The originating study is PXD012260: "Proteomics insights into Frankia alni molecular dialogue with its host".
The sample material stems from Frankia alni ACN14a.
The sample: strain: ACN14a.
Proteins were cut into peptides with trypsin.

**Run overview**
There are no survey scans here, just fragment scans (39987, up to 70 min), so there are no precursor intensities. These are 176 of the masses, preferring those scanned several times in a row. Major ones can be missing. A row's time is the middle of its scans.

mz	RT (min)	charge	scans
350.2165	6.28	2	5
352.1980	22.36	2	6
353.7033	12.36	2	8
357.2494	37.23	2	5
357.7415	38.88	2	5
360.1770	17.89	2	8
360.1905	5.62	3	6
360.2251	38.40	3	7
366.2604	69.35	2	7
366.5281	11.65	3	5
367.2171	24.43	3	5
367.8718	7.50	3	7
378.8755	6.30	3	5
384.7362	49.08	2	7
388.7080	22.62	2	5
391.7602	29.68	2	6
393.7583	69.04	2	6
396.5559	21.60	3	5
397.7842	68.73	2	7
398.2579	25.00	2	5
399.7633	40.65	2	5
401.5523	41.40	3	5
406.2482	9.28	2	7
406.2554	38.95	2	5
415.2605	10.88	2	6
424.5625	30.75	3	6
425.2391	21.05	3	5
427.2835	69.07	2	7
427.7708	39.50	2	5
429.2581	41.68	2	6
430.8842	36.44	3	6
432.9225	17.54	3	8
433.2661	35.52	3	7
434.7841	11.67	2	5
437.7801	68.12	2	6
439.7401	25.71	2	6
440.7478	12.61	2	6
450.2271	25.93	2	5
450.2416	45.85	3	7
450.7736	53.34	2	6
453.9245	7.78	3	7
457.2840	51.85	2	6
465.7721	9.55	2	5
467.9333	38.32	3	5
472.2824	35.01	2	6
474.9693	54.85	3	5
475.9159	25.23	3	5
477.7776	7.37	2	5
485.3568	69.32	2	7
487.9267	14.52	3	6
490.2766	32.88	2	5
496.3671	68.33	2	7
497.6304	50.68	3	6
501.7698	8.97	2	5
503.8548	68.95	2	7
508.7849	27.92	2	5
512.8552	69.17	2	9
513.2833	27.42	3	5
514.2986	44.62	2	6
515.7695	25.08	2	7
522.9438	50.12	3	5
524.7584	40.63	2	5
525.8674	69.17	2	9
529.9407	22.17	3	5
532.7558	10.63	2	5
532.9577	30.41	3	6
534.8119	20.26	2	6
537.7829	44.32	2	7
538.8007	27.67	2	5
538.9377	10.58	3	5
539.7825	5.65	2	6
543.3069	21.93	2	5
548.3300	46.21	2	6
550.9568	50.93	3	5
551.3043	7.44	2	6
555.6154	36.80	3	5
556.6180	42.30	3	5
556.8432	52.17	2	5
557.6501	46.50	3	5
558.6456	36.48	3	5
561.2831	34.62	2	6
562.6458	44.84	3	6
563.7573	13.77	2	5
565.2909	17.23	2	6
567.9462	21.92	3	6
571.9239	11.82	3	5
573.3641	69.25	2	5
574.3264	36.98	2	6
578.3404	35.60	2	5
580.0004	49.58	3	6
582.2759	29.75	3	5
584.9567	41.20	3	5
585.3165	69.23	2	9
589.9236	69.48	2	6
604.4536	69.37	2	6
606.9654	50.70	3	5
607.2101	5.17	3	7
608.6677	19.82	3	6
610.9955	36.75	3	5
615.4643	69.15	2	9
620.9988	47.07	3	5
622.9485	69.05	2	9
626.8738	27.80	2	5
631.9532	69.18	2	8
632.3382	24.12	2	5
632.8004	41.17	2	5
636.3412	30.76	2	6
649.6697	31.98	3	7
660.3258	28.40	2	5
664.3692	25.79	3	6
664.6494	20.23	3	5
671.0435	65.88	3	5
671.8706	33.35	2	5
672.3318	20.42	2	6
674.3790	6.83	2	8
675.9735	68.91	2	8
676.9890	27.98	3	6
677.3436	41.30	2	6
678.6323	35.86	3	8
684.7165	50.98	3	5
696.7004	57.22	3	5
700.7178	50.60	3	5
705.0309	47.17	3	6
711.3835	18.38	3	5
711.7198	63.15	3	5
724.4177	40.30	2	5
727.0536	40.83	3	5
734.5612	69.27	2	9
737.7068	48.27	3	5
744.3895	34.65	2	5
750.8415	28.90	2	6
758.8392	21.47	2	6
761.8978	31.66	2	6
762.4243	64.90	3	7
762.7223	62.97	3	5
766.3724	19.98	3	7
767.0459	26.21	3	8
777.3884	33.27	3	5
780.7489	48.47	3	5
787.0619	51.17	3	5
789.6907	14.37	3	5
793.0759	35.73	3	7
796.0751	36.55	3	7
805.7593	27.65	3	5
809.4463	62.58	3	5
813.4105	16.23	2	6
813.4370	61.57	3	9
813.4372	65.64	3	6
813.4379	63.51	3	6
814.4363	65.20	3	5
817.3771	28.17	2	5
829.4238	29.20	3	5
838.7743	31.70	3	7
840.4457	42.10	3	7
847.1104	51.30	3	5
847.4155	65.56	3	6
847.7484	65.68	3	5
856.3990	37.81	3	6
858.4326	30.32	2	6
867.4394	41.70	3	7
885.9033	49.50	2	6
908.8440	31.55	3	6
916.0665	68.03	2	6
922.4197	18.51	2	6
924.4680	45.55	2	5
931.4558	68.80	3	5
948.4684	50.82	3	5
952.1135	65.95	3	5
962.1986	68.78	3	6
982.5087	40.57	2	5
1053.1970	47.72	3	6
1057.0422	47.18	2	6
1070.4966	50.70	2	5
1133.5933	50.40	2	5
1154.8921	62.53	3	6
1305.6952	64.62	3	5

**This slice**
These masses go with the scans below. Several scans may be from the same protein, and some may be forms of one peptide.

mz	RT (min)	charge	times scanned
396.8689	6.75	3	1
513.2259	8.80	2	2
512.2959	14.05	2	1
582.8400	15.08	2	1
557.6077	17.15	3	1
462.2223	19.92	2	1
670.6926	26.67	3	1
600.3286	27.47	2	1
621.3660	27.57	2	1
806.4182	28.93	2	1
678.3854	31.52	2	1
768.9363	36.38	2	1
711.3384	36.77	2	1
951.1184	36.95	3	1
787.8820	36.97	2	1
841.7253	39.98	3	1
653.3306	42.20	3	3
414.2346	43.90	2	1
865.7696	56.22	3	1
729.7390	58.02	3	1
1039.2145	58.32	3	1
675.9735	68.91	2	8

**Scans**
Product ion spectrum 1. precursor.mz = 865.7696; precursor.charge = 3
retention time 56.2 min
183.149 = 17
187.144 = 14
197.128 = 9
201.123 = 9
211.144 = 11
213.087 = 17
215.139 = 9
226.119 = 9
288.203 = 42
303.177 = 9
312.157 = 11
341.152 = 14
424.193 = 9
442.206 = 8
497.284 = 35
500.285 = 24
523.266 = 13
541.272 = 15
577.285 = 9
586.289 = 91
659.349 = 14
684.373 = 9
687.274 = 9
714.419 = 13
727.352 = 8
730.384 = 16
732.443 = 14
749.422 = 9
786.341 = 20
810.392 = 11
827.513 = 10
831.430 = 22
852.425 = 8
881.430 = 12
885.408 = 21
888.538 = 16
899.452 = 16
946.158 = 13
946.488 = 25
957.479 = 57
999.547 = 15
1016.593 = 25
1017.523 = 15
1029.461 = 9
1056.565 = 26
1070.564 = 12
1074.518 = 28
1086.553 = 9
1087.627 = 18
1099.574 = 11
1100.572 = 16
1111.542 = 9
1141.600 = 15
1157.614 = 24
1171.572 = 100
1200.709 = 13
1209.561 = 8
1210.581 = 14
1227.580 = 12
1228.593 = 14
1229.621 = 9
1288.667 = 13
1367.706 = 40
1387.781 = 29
Annotation:
303.177 y3 +GAR
659.349 y6 +EQV
730.384 y7 +A
831.430 y8 +T
1074.518 y11 +GGE
1171.572 y12 +P
586.289 y12^2
1228.593 b11
577.285 y12-H2O^2
213.087 b2-H2O
312.157 b3-H2O
852.425 b8-H2O
1210.581 b11-H2O
442.206 int. PGWT
727.352 int. PGWTVW
Putative peptide: ETVPGWTVWTAPVPGGETAEQVGAR
P(correct): 0.90
Also possible: none in contention
Probably co-isolated: EAATAFALPFTDPGAPR [z=2] - y5 497.284, y9 957.479, y10 1070.564, y11 1141.600, y12 1288.667

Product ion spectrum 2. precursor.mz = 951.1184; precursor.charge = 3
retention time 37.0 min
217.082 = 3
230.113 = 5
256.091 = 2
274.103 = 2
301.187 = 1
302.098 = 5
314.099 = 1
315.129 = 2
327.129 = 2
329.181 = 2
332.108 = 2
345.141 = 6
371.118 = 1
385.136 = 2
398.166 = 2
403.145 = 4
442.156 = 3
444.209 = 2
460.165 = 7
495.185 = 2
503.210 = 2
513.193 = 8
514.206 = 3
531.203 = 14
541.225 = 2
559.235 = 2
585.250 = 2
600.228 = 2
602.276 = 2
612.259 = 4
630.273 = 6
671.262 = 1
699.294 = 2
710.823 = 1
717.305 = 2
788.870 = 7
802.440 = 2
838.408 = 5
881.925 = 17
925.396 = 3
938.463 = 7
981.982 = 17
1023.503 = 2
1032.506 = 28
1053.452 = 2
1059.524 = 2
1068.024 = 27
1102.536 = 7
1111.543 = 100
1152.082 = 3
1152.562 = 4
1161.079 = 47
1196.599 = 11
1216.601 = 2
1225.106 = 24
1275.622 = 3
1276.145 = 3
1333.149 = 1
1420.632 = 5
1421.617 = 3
Annotation:
925.396 y10
1053.452 y11 +Q
1420.632 y15
710.823 y15^2
788.870 y16^2 +R
838.408 y17^2 +V
881.925 y18^2 +S
938.463 y19^2 +I
981.982 y20^2 +S
1032.506 y21^2 +T
1068.024 y22^2 +A
1111.543 y23^2 +S
1161.079 y24^2 +V
1196.599 y25^2 +A
1225.106 y26^2 +G
1333.149 y28^2 +DT
302.098 b3 +ADD
403.145 b4 +T
460.165 b5 +G
531.203 b6 +A
630.273 b7 +V
717.305 b8 +S
1275.622 b14
1023.503 y21-H2O^2
1059.524 y22-NH3^2
1102.536 y23-H2O^2
1152.082 y24-H2O^2
1152.562 y24-NH3^2
1216.601 y26-NH3^2
385.136 b4-H2O
442.156 b5-H2O
513.193 b6-H2O
612.259 b7-H2O
699.294 b8-H2O
274.103 a3
503.210 a6
602.276 a7
217.082 int. DT
230.113 int. TGA
314.099 int. DDT-H2O
329.181 int. TGAV
332.108 int. DDT
345.141 int. DTGA
Putative peptide: ADDTGAVSATSISVRPAAQQGGC(+57.02)TGGFGGR
P(correct): 0.99
Also possible: none in contention

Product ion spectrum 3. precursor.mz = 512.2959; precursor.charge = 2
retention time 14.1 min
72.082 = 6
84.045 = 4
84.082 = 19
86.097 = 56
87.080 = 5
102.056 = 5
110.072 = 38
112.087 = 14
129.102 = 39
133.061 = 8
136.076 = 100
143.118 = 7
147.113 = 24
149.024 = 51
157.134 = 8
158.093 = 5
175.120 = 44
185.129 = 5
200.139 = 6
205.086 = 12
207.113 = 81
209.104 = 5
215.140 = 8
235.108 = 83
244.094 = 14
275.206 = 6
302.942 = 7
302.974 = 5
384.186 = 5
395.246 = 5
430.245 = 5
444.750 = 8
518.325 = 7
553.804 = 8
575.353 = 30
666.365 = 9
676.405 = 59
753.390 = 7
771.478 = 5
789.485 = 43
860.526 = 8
Annotation:
147.113 y1 +K
275.206 y2 +K
518.325 y5 +TAA
575.353 y6 +G
676.405 y7 +T
789.485 y8 +L
395.246 y8^2
860.526 y9 +A
235.108 b2 +YA
129.102 y1-H2O
771.478 y8-H2O
207.113 a2
157.134 int. AL-CO
185.129 int. AL
200.139 int. AK
215.140 int. LT
84.082 imm(K-NH3)
86.097 imm(L/I)
136.076 imm(Y)
Putative peptide: YALTGTAAKK
P(correct): 0.99
Also possible: none in contention

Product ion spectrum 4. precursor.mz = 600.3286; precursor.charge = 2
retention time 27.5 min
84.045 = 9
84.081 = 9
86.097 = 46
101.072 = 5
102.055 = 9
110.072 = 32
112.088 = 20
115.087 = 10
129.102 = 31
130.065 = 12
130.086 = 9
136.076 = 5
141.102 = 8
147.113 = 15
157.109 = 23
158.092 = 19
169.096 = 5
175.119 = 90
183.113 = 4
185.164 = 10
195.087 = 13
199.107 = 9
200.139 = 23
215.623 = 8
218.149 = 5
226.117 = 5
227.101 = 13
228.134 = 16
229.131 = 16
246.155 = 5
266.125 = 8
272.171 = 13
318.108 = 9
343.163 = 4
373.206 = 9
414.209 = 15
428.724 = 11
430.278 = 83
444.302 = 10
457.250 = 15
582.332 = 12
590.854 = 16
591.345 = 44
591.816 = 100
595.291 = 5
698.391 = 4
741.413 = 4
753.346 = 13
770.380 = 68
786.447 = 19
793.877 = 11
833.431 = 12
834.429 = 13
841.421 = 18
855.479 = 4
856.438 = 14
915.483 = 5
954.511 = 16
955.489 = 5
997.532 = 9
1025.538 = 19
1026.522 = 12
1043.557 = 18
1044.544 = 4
Annotation:
175.119 y1 +R
246.155 y2 +A
430.278 y4 +AL
786.447 y8
915.483 y9 +E
1043.557 y10 +Q
414.209 b3 +RQE
770.380 b7
841.421 b8 +A
954.511 b9 +L
1025.538 b10 +A
157.109 y1-H2O
158.092 y1-NH3
229.131 y2-NH3
1026.522 y10-NH3
753.346 b7-NH3
591.816 p-NH3^2
84.045 imm(E-H2O)
86.097 imm(L/I)
101.072 imm(Q)
102.055 imm(E)
112.088 imm(R-NH3)
Putative peptide: RQEGLADALAR
P(correct): 0.99
Also possible: none in contention

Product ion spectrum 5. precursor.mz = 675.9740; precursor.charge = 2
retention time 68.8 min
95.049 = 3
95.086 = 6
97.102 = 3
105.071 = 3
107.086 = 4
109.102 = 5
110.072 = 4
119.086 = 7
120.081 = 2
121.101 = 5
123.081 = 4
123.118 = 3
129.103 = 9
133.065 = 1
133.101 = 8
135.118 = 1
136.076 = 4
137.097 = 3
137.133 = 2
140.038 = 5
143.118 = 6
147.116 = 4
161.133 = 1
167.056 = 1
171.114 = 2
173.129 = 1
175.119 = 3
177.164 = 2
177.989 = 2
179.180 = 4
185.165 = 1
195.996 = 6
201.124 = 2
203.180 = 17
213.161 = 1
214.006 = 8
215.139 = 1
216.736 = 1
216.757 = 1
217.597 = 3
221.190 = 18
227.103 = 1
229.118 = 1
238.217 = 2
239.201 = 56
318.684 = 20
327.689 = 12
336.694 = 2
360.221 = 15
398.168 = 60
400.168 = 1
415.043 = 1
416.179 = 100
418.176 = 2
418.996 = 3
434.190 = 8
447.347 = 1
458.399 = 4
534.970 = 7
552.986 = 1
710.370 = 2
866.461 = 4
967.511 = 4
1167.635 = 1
Annotation: none
Putative peptide: unidentified

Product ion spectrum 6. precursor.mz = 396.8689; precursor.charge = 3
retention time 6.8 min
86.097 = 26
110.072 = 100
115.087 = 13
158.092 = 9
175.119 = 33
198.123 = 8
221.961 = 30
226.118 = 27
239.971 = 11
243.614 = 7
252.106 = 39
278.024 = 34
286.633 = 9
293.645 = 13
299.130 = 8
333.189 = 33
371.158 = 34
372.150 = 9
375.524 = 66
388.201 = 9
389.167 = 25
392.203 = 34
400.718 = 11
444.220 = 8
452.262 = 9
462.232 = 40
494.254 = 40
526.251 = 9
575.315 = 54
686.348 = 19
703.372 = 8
Annotation:
175.119 y1 +R
333.189 y3 +SA
462.232 y4 +E
575.315 y5 +L
703.372 y6 +Q
400.718 y7^2 +P
252.106 b2 +NH
389.167 b3 +H
243.614 b4^2 +P
158.092 y1-NH3
444.220 y4-H2O
686.348 y6-NH3
392.203 y7-NH3^2
371.158 b3-H2O
299.130 b5-NH3^2
198.123 int. PQ-CO
226.118 int. PQ
86.097 imm(L/I)
110.072 imm(H)
Putative peptide: NHHPQLESAR
P(correct): 0.99
Also possible: none in contention

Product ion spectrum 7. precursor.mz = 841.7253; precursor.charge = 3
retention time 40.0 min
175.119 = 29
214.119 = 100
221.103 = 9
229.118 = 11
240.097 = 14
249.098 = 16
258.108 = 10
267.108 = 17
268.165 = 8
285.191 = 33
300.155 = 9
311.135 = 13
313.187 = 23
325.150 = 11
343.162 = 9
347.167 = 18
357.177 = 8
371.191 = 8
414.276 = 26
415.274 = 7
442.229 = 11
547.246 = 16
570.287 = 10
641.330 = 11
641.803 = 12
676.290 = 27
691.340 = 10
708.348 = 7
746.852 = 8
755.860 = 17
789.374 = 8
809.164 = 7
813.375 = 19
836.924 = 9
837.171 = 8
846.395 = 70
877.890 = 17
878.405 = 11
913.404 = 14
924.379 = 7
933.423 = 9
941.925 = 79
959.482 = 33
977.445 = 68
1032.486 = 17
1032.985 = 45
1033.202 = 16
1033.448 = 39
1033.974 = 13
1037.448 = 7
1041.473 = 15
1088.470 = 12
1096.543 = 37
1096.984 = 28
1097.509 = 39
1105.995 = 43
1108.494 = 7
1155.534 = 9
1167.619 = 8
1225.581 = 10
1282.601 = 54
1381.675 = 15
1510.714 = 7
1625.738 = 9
Annotation:
175.119 y1 +R
347.167 y3 +GD
547.246 y5 +AE
676.290 y6 +E
789.374 y7 +I
846.395 y8 +G
959.482 y9 +L
1096.543 y10 +H
1225.581 y11 +E
1282.601 y12 +G
641.803 y12^2
1381.675 y13 +V
691.340 y13^2
1510.714 y14 +E
755.860 y14^2
1625.738 y15 +D
813.375 y15^2
877.890 y16^2 +E
941.925 y18^2 +GA
977.445 y19^2 +A
1041.473 y20^2 +Q
1105.995 y21^2 +E
1155.534 y22^2 +V
214.119 b3 +AAA
313.187 b4 +V
442.229 b5 +E
570.287 b6 +Q
641.330 b7 +A
746.852 y14-H2O^2
1096.984 y21-H2O^2
285.191 a4
229.118 int. VE
240.097 int. EQ-H2O
249.098 int. EH-H2O
258.108 int. EQ
267.108 int. EH
300.155 int. AVE
357.177 int. VEQ
371.191 int. AAVE
Putative peptide: AAAVEQAGAEDEVGEHLGIEAEGDR
P(correct): 0.99
Also possible: none in contention

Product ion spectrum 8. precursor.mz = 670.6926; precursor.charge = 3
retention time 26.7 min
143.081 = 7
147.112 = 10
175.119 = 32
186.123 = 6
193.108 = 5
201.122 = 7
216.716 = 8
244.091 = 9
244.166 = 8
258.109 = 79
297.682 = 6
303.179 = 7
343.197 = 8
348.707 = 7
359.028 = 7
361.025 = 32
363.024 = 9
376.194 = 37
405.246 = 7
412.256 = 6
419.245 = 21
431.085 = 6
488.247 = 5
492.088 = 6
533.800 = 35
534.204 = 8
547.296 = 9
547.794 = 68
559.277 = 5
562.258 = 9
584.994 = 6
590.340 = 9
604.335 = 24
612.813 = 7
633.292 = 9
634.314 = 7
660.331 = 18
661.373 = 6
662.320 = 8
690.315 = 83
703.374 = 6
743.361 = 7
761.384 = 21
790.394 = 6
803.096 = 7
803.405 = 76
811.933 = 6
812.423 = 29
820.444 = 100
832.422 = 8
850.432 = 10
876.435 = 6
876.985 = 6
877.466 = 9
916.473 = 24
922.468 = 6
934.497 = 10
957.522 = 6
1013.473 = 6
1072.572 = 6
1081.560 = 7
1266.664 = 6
Annotation:
175.119 y1 +R
376.194 y3 +SN
562.258 y5 +AD
633.292 y6 +A
690.315 y7 +G
803.405 y8 +L
916.473 y9 +L
703.374 y13^2
820.444 y15^2 +PH
876.985 y16^2 +L
584.994 y16^3
934.497 y17^2 +D
143.081 b2 +AA
258.109 b3 +D
957.522 b9
547.794 b10^2 +H
604.335 b11^2 +L
811.933 y15-NH3^2
Putative peptide: AADLPHRPVHLLGAADSNR
P(correct): 0.99
Also possible: none in contention

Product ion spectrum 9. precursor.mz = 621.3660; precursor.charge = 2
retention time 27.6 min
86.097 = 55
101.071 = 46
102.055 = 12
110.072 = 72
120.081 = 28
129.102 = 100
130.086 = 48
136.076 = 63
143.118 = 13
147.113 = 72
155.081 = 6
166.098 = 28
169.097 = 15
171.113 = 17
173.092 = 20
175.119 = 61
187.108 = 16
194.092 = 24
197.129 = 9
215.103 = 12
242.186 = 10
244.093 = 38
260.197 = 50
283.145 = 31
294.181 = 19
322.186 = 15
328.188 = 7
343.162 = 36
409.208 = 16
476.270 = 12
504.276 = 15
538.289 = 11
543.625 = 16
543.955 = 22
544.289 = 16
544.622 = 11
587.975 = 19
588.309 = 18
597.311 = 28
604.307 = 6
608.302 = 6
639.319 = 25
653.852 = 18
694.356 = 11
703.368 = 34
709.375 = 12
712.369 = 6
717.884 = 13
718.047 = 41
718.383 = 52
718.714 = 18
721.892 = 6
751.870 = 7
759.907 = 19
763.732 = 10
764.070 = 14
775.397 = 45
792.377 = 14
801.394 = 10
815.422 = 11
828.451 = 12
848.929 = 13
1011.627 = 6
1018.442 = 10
Annotation: none
Putative peptide: not identified

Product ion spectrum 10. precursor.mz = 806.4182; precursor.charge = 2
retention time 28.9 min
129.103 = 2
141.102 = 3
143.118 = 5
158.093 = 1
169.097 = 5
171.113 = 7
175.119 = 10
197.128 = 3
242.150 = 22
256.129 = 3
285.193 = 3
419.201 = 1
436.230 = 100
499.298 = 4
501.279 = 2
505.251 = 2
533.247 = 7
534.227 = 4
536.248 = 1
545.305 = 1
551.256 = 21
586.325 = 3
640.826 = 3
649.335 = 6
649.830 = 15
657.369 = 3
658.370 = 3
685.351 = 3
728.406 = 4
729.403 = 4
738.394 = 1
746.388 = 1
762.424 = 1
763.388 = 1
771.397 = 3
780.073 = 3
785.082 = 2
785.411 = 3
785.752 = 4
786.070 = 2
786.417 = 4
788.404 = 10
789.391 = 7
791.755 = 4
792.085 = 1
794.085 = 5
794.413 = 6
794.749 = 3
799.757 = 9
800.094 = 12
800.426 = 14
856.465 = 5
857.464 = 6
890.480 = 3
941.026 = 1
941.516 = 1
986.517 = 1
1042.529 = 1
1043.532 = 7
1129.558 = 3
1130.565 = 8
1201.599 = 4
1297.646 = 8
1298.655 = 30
Annotation:
175.119 y1 +R
499.298 y5
586.325 y6 +S
657.369 y7 +A
728.406 y8 +A
856.465 y10 +GA
1042.529 y12 +GE
1129.558 y13 +S
1297.646 y15 +PA
649.335 y15^2
171.113 b2 +GI
242.150 b3 +A
158.093 y1-NH3
143.118 a2
658.370 y7 13C
729.403 y8 13C
857.464 y10 13C
1043.532 y12 13C
1130.565 y13 13C
1298.655 y15 13C
Putative peptide: GIAAPASGEGAAASPAGVR via the M+2 peak
P(correct): 0.99
Also possible: none in contention

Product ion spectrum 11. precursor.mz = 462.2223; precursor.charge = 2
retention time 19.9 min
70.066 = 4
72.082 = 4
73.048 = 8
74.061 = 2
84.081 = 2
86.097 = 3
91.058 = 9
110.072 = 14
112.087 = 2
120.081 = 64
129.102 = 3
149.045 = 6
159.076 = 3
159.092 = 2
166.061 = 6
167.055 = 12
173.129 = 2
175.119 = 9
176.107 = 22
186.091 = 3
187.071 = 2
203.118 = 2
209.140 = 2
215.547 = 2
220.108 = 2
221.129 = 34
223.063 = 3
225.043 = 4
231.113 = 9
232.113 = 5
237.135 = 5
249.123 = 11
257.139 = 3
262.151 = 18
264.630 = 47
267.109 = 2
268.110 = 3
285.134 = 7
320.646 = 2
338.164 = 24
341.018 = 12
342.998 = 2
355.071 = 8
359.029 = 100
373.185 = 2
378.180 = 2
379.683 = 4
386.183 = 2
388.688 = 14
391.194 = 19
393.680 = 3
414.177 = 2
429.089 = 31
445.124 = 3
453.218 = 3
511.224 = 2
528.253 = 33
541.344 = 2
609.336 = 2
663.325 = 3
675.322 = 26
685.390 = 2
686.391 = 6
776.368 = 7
Annotation:
175.119 y1 +R
262.151 y2 +S
391.194 y3 +E
528.253 y4 +H
264.630 y4^2
675.322 y5 +F
338.164 y5^2
776.368 y6 +T
388.688 y6^2
249.123 b2 +FT
373.185 y3-H2O
511.224 y4-NH3
379.683 y6-H2O^2
231.113 b2-H2O
378.180 b3-H2O
221.129 a2
453.218 p-H2O^2
257.139 int. FH-CO
267.109 int. HE
285.134 int. FH
386.183 int. TFH
414.177 int. FHE
74.061 imm(T)
110.072 imm(H)
112.087 imm(R-NH3)
120.081 imm(F)
Putative peptide: FTFHESR
P(correct): 0.99
Also possible: none in contention

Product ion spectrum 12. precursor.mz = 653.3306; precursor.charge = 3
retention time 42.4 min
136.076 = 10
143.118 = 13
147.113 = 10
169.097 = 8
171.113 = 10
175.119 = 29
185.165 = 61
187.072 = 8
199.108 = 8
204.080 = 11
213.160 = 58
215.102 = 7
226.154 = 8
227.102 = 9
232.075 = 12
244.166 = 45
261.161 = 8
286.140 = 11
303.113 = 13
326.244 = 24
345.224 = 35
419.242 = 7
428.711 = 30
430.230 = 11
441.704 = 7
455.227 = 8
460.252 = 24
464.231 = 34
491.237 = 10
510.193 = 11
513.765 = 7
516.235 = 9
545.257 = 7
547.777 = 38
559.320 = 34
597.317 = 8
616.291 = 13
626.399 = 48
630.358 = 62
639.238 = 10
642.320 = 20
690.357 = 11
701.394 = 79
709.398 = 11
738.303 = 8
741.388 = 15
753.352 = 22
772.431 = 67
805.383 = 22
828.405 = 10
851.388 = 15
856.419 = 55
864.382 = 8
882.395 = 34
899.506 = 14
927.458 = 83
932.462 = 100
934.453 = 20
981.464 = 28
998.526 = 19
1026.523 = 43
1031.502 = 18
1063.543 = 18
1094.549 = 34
Annotation:
175.119 y1 +R
345.224 y3 +VA
460.252 y4 +D
559.320 y5 +V
630.358 y6 +A
701.394 y7 +A
772.431 y8 +A
932.462 y9 +C(+57.02)
642.320 b6
741.388 b7 +V
856.419 b8 +D
428.711 b8^2
927.458 b9 +A
464.231 b9^2
1026.523 b10 +V
513.765 b10^2
455.227 b9-H2O^2
998.526 a10
143.118 int. AV-CO
169.097 int. PA
171.113 int. AV
187.072 int. DA
199.108 int. EP-CO
204.080 int. C(+57.02)A-CO
215.102 int. VD
227.102 int. EP
232.075 int. C(+57.02)A
286.140 int. AVD
303.113 int. C(+57.02)AA
Putative peptide: TSREPAVDAVC(+57.02)AAAVDVAR
P(correct): 0.99
Also possible: none in contention

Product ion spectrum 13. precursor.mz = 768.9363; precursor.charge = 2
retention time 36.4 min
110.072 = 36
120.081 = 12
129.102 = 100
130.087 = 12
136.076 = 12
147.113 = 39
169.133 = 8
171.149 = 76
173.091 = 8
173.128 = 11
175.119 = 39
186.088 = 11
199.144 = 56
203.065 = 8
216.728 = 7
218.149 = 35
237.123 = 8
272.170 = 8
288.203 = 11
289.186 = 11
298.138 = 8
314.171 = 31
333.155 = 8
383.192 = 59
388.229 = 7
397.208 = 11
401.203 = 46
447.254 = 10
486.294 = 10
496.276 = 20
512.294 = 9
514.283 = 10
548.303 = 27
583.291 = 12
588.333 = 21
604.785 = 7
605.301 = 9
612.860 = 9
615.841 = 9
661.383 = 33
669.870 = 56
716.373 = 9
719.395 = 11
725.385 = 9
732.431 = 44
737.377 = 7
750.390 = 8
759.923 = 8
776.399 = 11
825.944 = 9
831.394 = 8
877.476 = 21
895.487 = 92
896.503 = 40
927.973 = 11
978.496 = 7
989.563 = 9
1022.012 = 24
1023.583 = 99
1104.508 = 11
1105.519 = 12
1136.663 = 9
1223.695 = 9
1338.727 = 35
Annotation:
147.113 y1 +K
218.149 y2 +A
289.186 y3 +A
447.254 y5 +GT
548.303 y6 +T
661.383 y7 +L
732.431 y8 +A
895.487 y9 +Y
1023.583 y10 +K
512.294 y10^2
1136.663 y11 +I
1223.695 y12 +S
1338.727 y13 +D
669.870 y13^2
719.395 y14^2 +V
199.144 b2 +VV
314.171 b3 +D
401.203 b4 +S
514.283 b5 +I
989.563 b9
129.102 y1-H2O
130.087 y1-NH3
877.476 y9-H2O
383.192 b4-H2O
496.276 b5-H2O
615.841 b12-H2O^2
171.149 a2
486.294 a5
759.923 p-H2O^2
173.091 int. TA
203.065 int. DS
136.076 imm(Y)
Putative peptide: VVDSIKYALTGTAAK
P(correct): 0.99
Also possible: none in contention

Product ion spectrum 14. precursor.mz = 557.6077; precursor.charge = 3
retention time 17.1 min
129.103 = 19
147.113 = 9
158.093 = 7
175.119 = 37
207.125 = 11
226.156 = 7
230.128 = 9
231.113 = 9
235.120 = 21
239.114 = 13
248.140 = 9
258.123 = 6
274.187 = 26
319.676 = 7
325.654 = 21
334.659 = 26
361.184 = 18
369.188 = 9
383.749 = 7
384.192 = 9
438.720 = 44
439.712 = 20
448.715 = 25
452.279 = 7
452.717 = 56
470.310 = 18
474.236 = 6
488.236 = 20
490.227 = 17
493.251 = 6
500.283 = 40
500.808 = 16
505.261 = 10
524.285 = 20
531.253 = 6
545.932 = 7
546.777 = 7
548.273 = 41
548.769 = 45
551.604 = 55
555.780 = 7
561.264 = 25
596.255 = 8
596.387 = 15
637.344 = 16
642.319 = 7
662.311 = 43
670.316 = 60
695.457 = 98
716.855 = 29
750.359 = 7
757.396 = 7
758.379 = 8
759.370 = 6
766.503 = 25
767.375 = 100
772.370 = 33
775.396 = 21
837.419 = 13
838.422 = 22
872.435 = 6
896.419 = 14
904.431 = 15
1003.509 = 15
Annotation:
175.119 y1 +R
361.184 y3 +GE
490.227 y4 +E
561.264 y5 +A
662.311 y6 +T
775.396 y7 +L
904.431 y8 +E
452.717 y8^2
1003.509 y9 +V
716.855 y13^2
239.114 b2 +HT
334.659 b6^2
767.375 b7 +V
384.192 b7^2
896.419 b8 +E
448.715 b8^2
505.261 b9^2 +L
555.780 b10^2 +T
158.093 y1-NH3
493.251 y9-H2O^2
325.654 b6-H2O^2
750.359 b7-NH3
439.712 b8-H2O^2
546.777 b10-H2O^2
551.604 p-H2O^3
Putative peptide: HTGRTDVELTAEGER
P(correct): 0.99
Also possible: none in contention
Probably co-isolated: RPDATEPHAPKPVRV [z=3] - y2 274.187, b3 369.188, y4 470.310, b6 670.316, y6 695.457

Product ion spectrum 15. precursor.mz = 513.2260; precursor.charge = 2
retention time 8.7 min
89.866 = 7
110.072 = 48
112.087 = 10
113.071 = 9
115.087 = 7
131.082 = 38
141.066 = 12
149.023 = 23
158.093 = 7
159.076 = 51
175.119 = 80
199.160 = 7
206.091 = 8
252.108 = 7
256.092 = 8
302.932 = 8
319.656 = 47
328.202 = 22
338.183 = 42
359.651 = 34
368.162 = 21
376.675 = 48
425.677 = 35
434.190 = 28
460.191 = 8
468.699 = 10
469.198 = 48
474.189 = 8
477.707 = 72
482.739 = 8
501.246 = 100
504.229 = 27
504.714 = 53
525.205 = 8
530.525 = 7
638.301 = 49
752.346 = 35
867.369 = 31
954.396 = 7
Annotation:
175.119 y1 +R
338.183 y2 +Y
501.246 y3 +Y
638.301 y4 +H
319.656 y4^2
752.346 y5 +N
376.675 y5^2
867.369 y6 +D
434.190 y6^2
954.396 y7 +S
477.707 y7^2
159.076 b2 +AS
525.205 b5 +DNH
158.093 y1-NH3
368.162 y5-NH3^2
425.677 y6-NH3^2
468.699 y7-H2O^2
469.198 y7-NH3^2
141.066 b2-H2O
256.092 b3-H2O
131.082 a2
504.714 p-NH3^2
252.108 int. NH
110.072 imm(H)
112.087 imm(R-NH3)
Putative peptide: ASDNHYYR
P(correct): 0.99
Also possible: none in contention

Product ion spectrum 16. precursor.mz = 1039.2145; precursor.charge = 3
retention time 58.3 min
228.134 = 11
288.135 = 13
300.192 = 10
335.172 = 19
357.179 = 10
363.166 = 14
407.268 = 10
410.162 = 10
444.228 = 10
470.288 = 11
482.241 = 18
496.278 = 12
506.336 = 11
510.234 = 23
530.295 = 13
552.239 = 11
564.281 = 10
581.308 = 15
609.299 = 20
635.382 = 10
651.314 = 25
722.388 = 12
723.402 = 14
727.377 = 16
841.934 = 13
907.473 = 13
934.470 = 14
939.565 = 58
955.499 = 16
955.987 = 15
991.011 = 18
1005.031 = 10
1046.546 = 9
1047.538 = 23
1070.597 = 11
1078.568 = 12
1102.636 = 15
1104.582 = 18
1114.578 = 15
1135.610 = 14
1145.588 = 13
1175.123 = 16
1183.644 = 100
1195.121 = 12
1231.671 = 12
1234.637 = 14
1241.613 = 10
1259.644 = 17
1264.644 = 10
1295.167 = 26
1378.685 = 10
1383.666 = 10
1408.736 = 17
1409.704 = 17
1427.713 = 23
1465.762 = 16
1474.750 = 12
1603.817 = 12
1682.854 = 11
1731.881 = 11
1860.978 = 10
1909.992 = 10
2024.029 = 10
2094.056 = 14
Annotation:
300.192 y3 +LPA
1682.854 y16
841.934 y16^2
363.166 b4
510.234 b5 +F
609.299 b6 +V
722.388 b7 +L
907.473 b9 +NA
2094.056 b21
1047.538 b21^2
1145.588 b23^2 +PV
1195.121 b24^2 +V
1259.644 b25^2 +E
1295.167 b26^2 +A
1408.736 b28^2 +LN
335.172 a4
482.241 a5
581.308 a6
228.134 int. GGL
496.278 int. PVVEA
Putative peptide: AGAYFVLNAGGLSVLGHEHEAPVVEALNLPA
P(correct): 0.90
Also possible: none in contention

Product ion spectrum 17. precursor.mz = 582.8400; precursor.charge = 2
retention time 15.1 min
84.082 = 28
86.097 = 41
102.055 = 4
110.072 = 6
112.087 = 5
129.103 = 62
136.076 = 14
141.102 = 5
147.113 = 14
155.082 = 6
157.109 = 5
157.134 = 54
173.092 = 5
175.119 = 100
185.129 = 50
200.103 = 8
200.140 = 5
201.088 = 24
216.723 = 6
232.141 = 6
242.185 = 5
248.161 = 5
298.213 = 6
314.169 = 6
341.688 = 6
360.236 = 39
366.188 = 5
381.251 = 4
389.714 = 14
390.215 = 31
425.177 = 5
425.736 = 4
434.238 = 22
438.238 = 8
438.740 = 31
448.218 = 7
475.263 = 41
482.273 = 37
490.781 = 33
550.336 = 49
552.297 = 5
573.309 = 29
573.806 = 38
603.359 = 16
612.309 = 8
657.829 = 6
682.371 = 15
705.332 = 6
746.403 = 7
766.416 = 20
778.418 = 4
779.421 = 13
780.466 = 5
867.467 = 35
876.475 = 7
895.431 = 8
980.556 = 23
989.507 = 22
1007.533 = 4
Annotation:
175.119 y1 +R
360.236 y3 +GK
475.263 y4 +N(+0.98)
603.359 y5 +K
766.416 y6 +Y
867.467 y7 +T
434.238 y7^2
980.556 y8 +L
490.781 y8^2
185.129 b2 +AI
298.213 b3 +L
157.109 y1-H2O
381.251 b4-H2O
157.134 a2
84.082 imm(K-NH3)
86.097 imm(L/I)
112.087 imm(R-NH3)
136.076 imm(Y)
Putative peptide: AILTYKN(+0.98)GKR
P(correct): 0.99
Also possible: none in contention

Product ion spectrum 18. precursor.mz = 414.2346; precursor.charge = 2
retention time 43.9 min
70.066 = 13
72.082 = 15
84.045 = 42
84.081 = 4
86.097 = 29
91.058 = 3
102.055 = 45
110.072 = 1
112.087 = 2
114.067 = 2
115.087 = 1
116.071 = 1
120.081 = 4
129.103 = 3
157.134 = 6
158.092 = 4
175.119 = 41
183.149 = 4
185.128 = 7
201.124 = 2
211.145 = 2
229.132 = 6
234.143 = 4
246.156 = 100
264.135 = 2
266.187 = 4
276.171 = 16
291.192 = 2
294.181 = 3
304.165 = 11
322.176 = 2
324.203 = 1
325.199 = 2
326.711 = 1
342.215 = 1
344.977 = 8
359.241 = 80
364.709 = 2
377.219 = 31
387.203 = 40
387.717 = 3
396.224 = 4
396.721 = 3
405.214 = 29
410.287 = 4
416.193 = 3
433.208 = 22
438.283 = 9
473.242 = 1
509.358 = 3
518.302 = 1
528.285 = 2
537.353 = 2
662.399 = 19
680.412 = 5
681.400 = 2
Annotation: none
Putative peptide: unidentified

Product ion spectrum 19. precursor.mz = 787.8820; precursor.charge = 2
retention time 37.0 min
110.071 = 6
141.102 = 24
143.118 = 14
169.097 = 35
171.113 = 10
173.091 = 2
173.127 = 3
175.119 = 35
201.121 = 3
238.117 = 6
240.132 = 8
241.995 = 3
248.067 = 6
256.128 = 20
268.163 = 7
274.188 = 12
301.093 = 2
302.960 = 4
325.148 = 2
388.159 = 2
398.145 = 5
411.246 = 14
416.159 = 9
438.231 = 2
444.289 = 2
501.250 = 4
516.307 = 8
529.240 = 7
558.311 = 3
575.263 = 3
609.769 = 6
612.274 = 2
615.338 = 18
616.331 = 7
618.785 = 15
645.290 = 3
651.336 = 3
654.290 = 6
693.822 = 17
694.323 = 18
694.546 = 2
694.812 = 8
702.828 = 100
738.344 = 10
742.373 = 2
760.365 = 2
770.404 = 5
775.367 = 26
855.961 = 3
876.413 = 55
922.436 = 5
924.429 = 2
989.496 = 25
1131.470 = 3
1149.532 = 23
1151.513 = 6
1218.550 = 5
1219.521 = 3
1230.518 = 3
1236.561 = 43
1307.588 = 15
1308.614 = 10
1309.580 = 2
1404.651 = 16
Annotation:
175.119 y1 +R
274.188 y2 +V
411.246 y3 +H
558.311 y4 +F
615.338 y5 +G
775.367 y6 +C(+57.02)
876.413 y7 +T
989.496 y8 +L
1149.532 y9 +C(+57.02)
575.263 y9^2
1236.561 y10 +S
618.785 y10^2
1307.588 y11 +A
1404.651 y12 +P
702.828 y12^2
738.344 y13^2 +A
171.113 b2 +VA
268.163 b3 +P
1218.550 y10-H2O
693.822 y12-H2O^2
143.118 a2
141.102 int. AP-CO
169.097 int. AP
238.117 int. PAS-H2O
240.132 int. APA
256.128 int. PAS
416.159 int. PASC(+57.02)
529.240 int. PASC(+57.02)L
110.071 imm(H)
694.323 y12-H2O^2 13C
Putative peptide: VAPASC(+57.02)LTC(+57.02)GFHVR
P(correct): 0.99
Also possible: none in contention

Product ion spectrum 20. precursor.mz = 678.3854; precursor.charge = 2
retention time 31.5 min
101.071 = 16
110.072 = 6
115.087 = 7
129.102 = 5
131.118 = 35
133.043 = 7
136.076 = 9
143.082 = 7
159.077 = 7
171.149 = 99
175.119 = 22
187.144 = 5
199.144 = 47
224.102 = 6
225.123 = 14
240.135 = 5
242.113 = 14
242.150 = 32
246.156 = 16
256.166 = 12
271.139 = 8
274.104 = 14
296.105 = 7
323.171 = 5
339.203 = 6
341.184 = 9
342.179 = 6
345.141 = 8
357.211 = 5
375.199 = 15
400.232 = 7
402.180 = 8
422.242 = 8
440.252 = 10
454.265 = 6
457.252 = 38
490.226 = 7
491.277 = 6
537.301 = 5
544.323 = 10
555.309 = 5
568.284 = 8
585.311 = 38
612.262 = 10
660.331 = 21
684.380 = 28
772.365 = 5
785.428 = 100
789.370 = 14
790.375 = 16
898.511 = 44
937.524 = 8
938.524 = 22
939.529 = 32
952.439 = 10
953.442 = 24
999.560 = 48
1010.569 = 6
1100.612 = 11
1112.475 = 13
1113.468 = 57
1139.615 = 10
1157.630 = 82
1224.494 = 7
Annotation:
175.119 y1 +R
400.232 y3 +PQ
457.252 y4 +G
585.311 y5 +Q
684.380 y6 +V
785.428 y7 +T
898.511 y8 +I
999.560 y9 +T
1100.612 y10 +T
1157.630 y11 +G
199.144 b2 +VV
256.166 b3 +G
357.211 b4 +T
568.284 y5-NH3
491.277 y9-H2O^2
1139.615 y11-H2O
339.203 b4-H2O
440.252 b5-H2O
938.524 b10-H2O
171.149 a2
159.077 int. GT
101.071 imm(Q)
Putative peptide: VVGTTITVQGPQR
P(correct): 0.99
Also possible: none in contention
Probably co-isolated: LQC(+57.02)YEGLDEAR [z=2] - b2 242.150, y2 246.156, y3 375.199, b3 402.180, y4 490.226, y6 660.331, y7 789.370, y8 952.439, y9 1112.475

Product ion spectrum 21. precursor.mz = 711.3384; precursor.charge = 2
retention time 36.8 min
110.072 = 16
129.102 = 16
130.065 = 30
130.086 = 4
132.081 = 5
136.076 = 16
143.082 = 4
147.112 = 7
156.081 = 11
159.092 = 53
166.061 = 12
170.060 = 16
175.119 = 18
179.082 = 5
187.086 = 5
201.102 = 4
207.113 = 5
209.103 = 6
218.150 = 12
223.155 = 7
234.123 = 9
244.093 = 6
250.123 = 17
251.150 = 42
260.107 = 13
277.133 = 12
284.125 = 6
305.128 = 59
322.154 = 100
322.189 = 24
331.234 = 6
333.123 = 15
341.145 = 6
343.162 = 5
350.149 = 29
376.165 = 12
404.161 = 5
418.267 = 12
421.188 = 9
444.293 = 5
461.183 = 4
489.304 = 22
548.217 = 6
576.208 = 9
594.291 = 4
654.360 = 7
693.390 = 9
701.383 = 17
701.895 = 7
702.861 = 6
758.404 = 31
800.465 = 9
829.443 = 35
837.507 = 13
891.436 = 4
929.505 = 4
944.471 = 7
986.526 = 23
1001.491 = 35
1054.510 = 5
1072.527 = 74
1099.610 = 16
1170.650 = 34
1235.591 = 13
Annotation:
147.112 y1 +K
218.150 y2 +A
331.234 y3 +I
418.267 y4 +S
489.304 y5 +A
701.383 y7 +PD
758.404 y8 +G
829.443 y9 +A
944.471 y10 +D
1001.491 y11 +G
1072.527 y12 +A
1235.591 y13 +Y
350.149 b2 +WY
421.188 b3 +A
129.102 y1-H2O
130.086 y1-NH3
1054.510 y12-H2O
322.154 a2
244.093 int. AGD
284.125 int. PDA
341.145 int. DAGP
136.076 imm(Y)
159.092 imm(W)
Putative peptide: WYAGDAGPDASIAK
P(correct): 0.99
Also possible: none in contention

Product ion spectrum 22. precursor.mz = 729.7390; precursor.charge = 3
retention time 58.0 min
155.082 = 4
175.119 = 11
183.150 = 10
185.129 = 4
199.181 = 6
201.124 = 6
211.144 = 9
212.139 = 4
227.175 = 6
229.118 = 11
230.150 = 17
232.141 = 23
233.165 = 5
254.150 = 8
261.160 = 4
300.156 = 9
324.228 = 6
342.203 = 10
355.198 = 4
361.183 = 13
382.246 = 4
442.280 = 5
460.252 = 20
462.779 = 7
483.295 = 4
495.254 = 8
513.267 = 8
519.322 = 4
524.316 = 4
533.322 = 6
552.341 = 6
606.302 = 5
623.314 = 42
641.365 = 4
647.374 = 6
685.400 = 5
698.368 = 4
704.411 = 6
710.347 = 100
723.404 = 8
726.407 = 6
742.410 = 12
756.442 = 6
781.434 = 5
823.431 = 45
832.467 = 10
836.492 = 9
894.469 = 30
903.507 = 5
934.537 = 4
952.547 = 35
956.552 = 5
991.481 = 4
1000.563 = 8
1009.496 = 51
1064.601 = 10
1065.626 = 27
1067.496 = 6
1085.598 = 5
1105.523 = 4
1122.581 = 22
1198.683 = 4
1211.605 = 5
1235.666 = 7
Annotation:
175.119 y1 +R
232.141 y2 +G
361.183 y3 +E
460.252 y4 +V
623.314 y5 +Y
710.347 y6 +S
823.431 y7 +L
894.469 y8 +A
1009.496 y9 +D
1122.581 y10 +L
1235.666 y11 +L
723.404 y13^2 +PI
230.150 b2 +TK
483.295 b5 +PGV
641.365 b7 +TG
742.410 b8 +T
952.547 b10 +PI
1065.626 b11 +L
533.322 b11^2
647.374 b13^2 +LD
991.481 y9-H2O
212.139 b2-H2O
934.537 b10-H2O
524.316 b11-H2O^2
155.082 int. PG
183.150 int. PI-CO
185.129 int. AL
199.181 int. IL-CO
201.124 int. VT
211.144 int. PI
227.175 int. IL
229.118 int. LD
254.150 int. PGV
300.156 int. LDA
324.228 int. PIL
342.203 int. LLD
355.198 int. PGVT
382.246 int. KPGV
513.267 int. PGVTGT
552.341 int. PILLD
Putative peptide: TKPGVTGTPILLDALSYVEGR
P(correct): 0.99
Also possible: none in contention

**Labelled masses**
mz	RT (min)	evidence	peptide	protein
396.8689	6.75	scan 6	NHHPQLESAR	Flavin reductase like domain-containing protein (Q0RK84)
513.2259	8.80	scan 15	ASDNHYYR	Secreted protein (Q0RBT4)
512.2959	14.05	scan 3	YALTGTAAKK	Secreted protein (Q0RBT4)
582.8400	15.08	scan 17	AILTYKN(+0.98)GKR	Secreted protein (Q0RBT4)
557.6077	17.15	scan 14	HTGRTDVELTAEGER	Phosphoglycerate mutase family protein (Q0RQI8)
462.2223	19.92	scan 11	FTFHESR	Secreted protein (Q0RBT4)
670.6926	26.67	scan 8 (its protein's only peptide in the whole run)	AADLPHRPVHLLGAADSNR	Nonspecific lipid-transfer protein (Q0RQ34) (rests on one peptide)
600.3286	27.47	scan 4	RQEGLADALAR	Phosphate-binding protein of phosphate ABC transporter (Q0RG06)
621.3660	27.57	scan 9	unknown	-
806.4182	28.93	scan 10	GIAAPASGEGAAASPAGVR via the M+2 peak	Phosphate-binding protein of phosphate ABC transporter (Q0RG06)
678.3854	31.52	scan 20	VVGTTITVQGPQR	Uncharacterized protein (Q0RBT9)
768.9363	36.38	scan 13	VVDSIKYALTGTAAK	Secreted protein (Q0RBT4)
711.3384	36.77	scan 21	WYAGDAGPDASIAK	DUF3027 domain-containing protein (Q0RB34)
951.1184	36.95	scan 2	ADDTGAVSATSISVRPAAQQGGC(+57.02)TGGFGGR	Uncharacterized protein (Q0RBT9)
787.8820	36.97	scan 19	VAPASC(+57.02)LTC(+57.02)GFHVR	DUF3027 domain-containing protein (Q0RB34)
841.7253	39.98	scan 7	AAAVEQAGAEDEVGEHLGIEAEGDR	DUF3027 domain-containing protein (Q0RB34)
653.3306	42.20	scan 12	TSREPAVDAVC(+57.02)AAAVDVAR	DUF3027 domain-containing protein (Q0RB34)
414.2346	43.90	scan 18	unknown	-
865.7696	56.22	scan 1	ETVPGWTVWTAPVPGGETAEQVGAR	Phosphoglycerate mutase family protein (Q0RQI8)
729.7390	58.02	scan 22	TKPGVTGTPILLDALSYVEGR	Flavin reductase like domain-containing protein (Q0RK84)
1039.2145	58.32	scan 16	AGAYFVLNAGGLSVLGHEHEAPVVEALNLPA	Phosphoglycerate mutase family protein (Q0RQI8)
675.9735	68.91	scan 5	unknown	-

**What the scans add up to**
- Scans 1, 14 and 16: 3 peptides of Phosphoglycerate mutase family protein (FRAAL1530, Q0RQI8). These scans cover residues 26-40, 106-130 and 170-200 of its 200 residues.
- Scans 2 and 20: 2 peptides of Uncharacterized protein (FRAAL6468, Q0RBT9). These scans cover residues 214-226 and 282-311 of its 340 residues.
- Scans 3, 11, 13, 15 and 17: 5 peptides of Secreted protein (FRAAL6477, Q0RBT4). These scans cover residues 54-60, 63-86 and 96-105 of its 184 residues.
- Scans 4 and 10: 2 peptides of Phosphate-binding protein of phosphate ABC transporter (FRAAL4942, Q0RG06). These scans cover residues 138-148 and 481-499 of its 883 residues.
- Scans 6 and 22: 2 peptides of Flavin reductase like domain-containing protein (FRAAL3430, Q0RK84). These scans cover residues 109-129 and 178-187 of its 195 residues.
- Scans 7, 12, 19 and 21: 4 peptides of DUF3027 domain-containing protein (FRAAL6731, Q0RB34). These scans cover residues 145-188 and 304-331 of its 426 residues.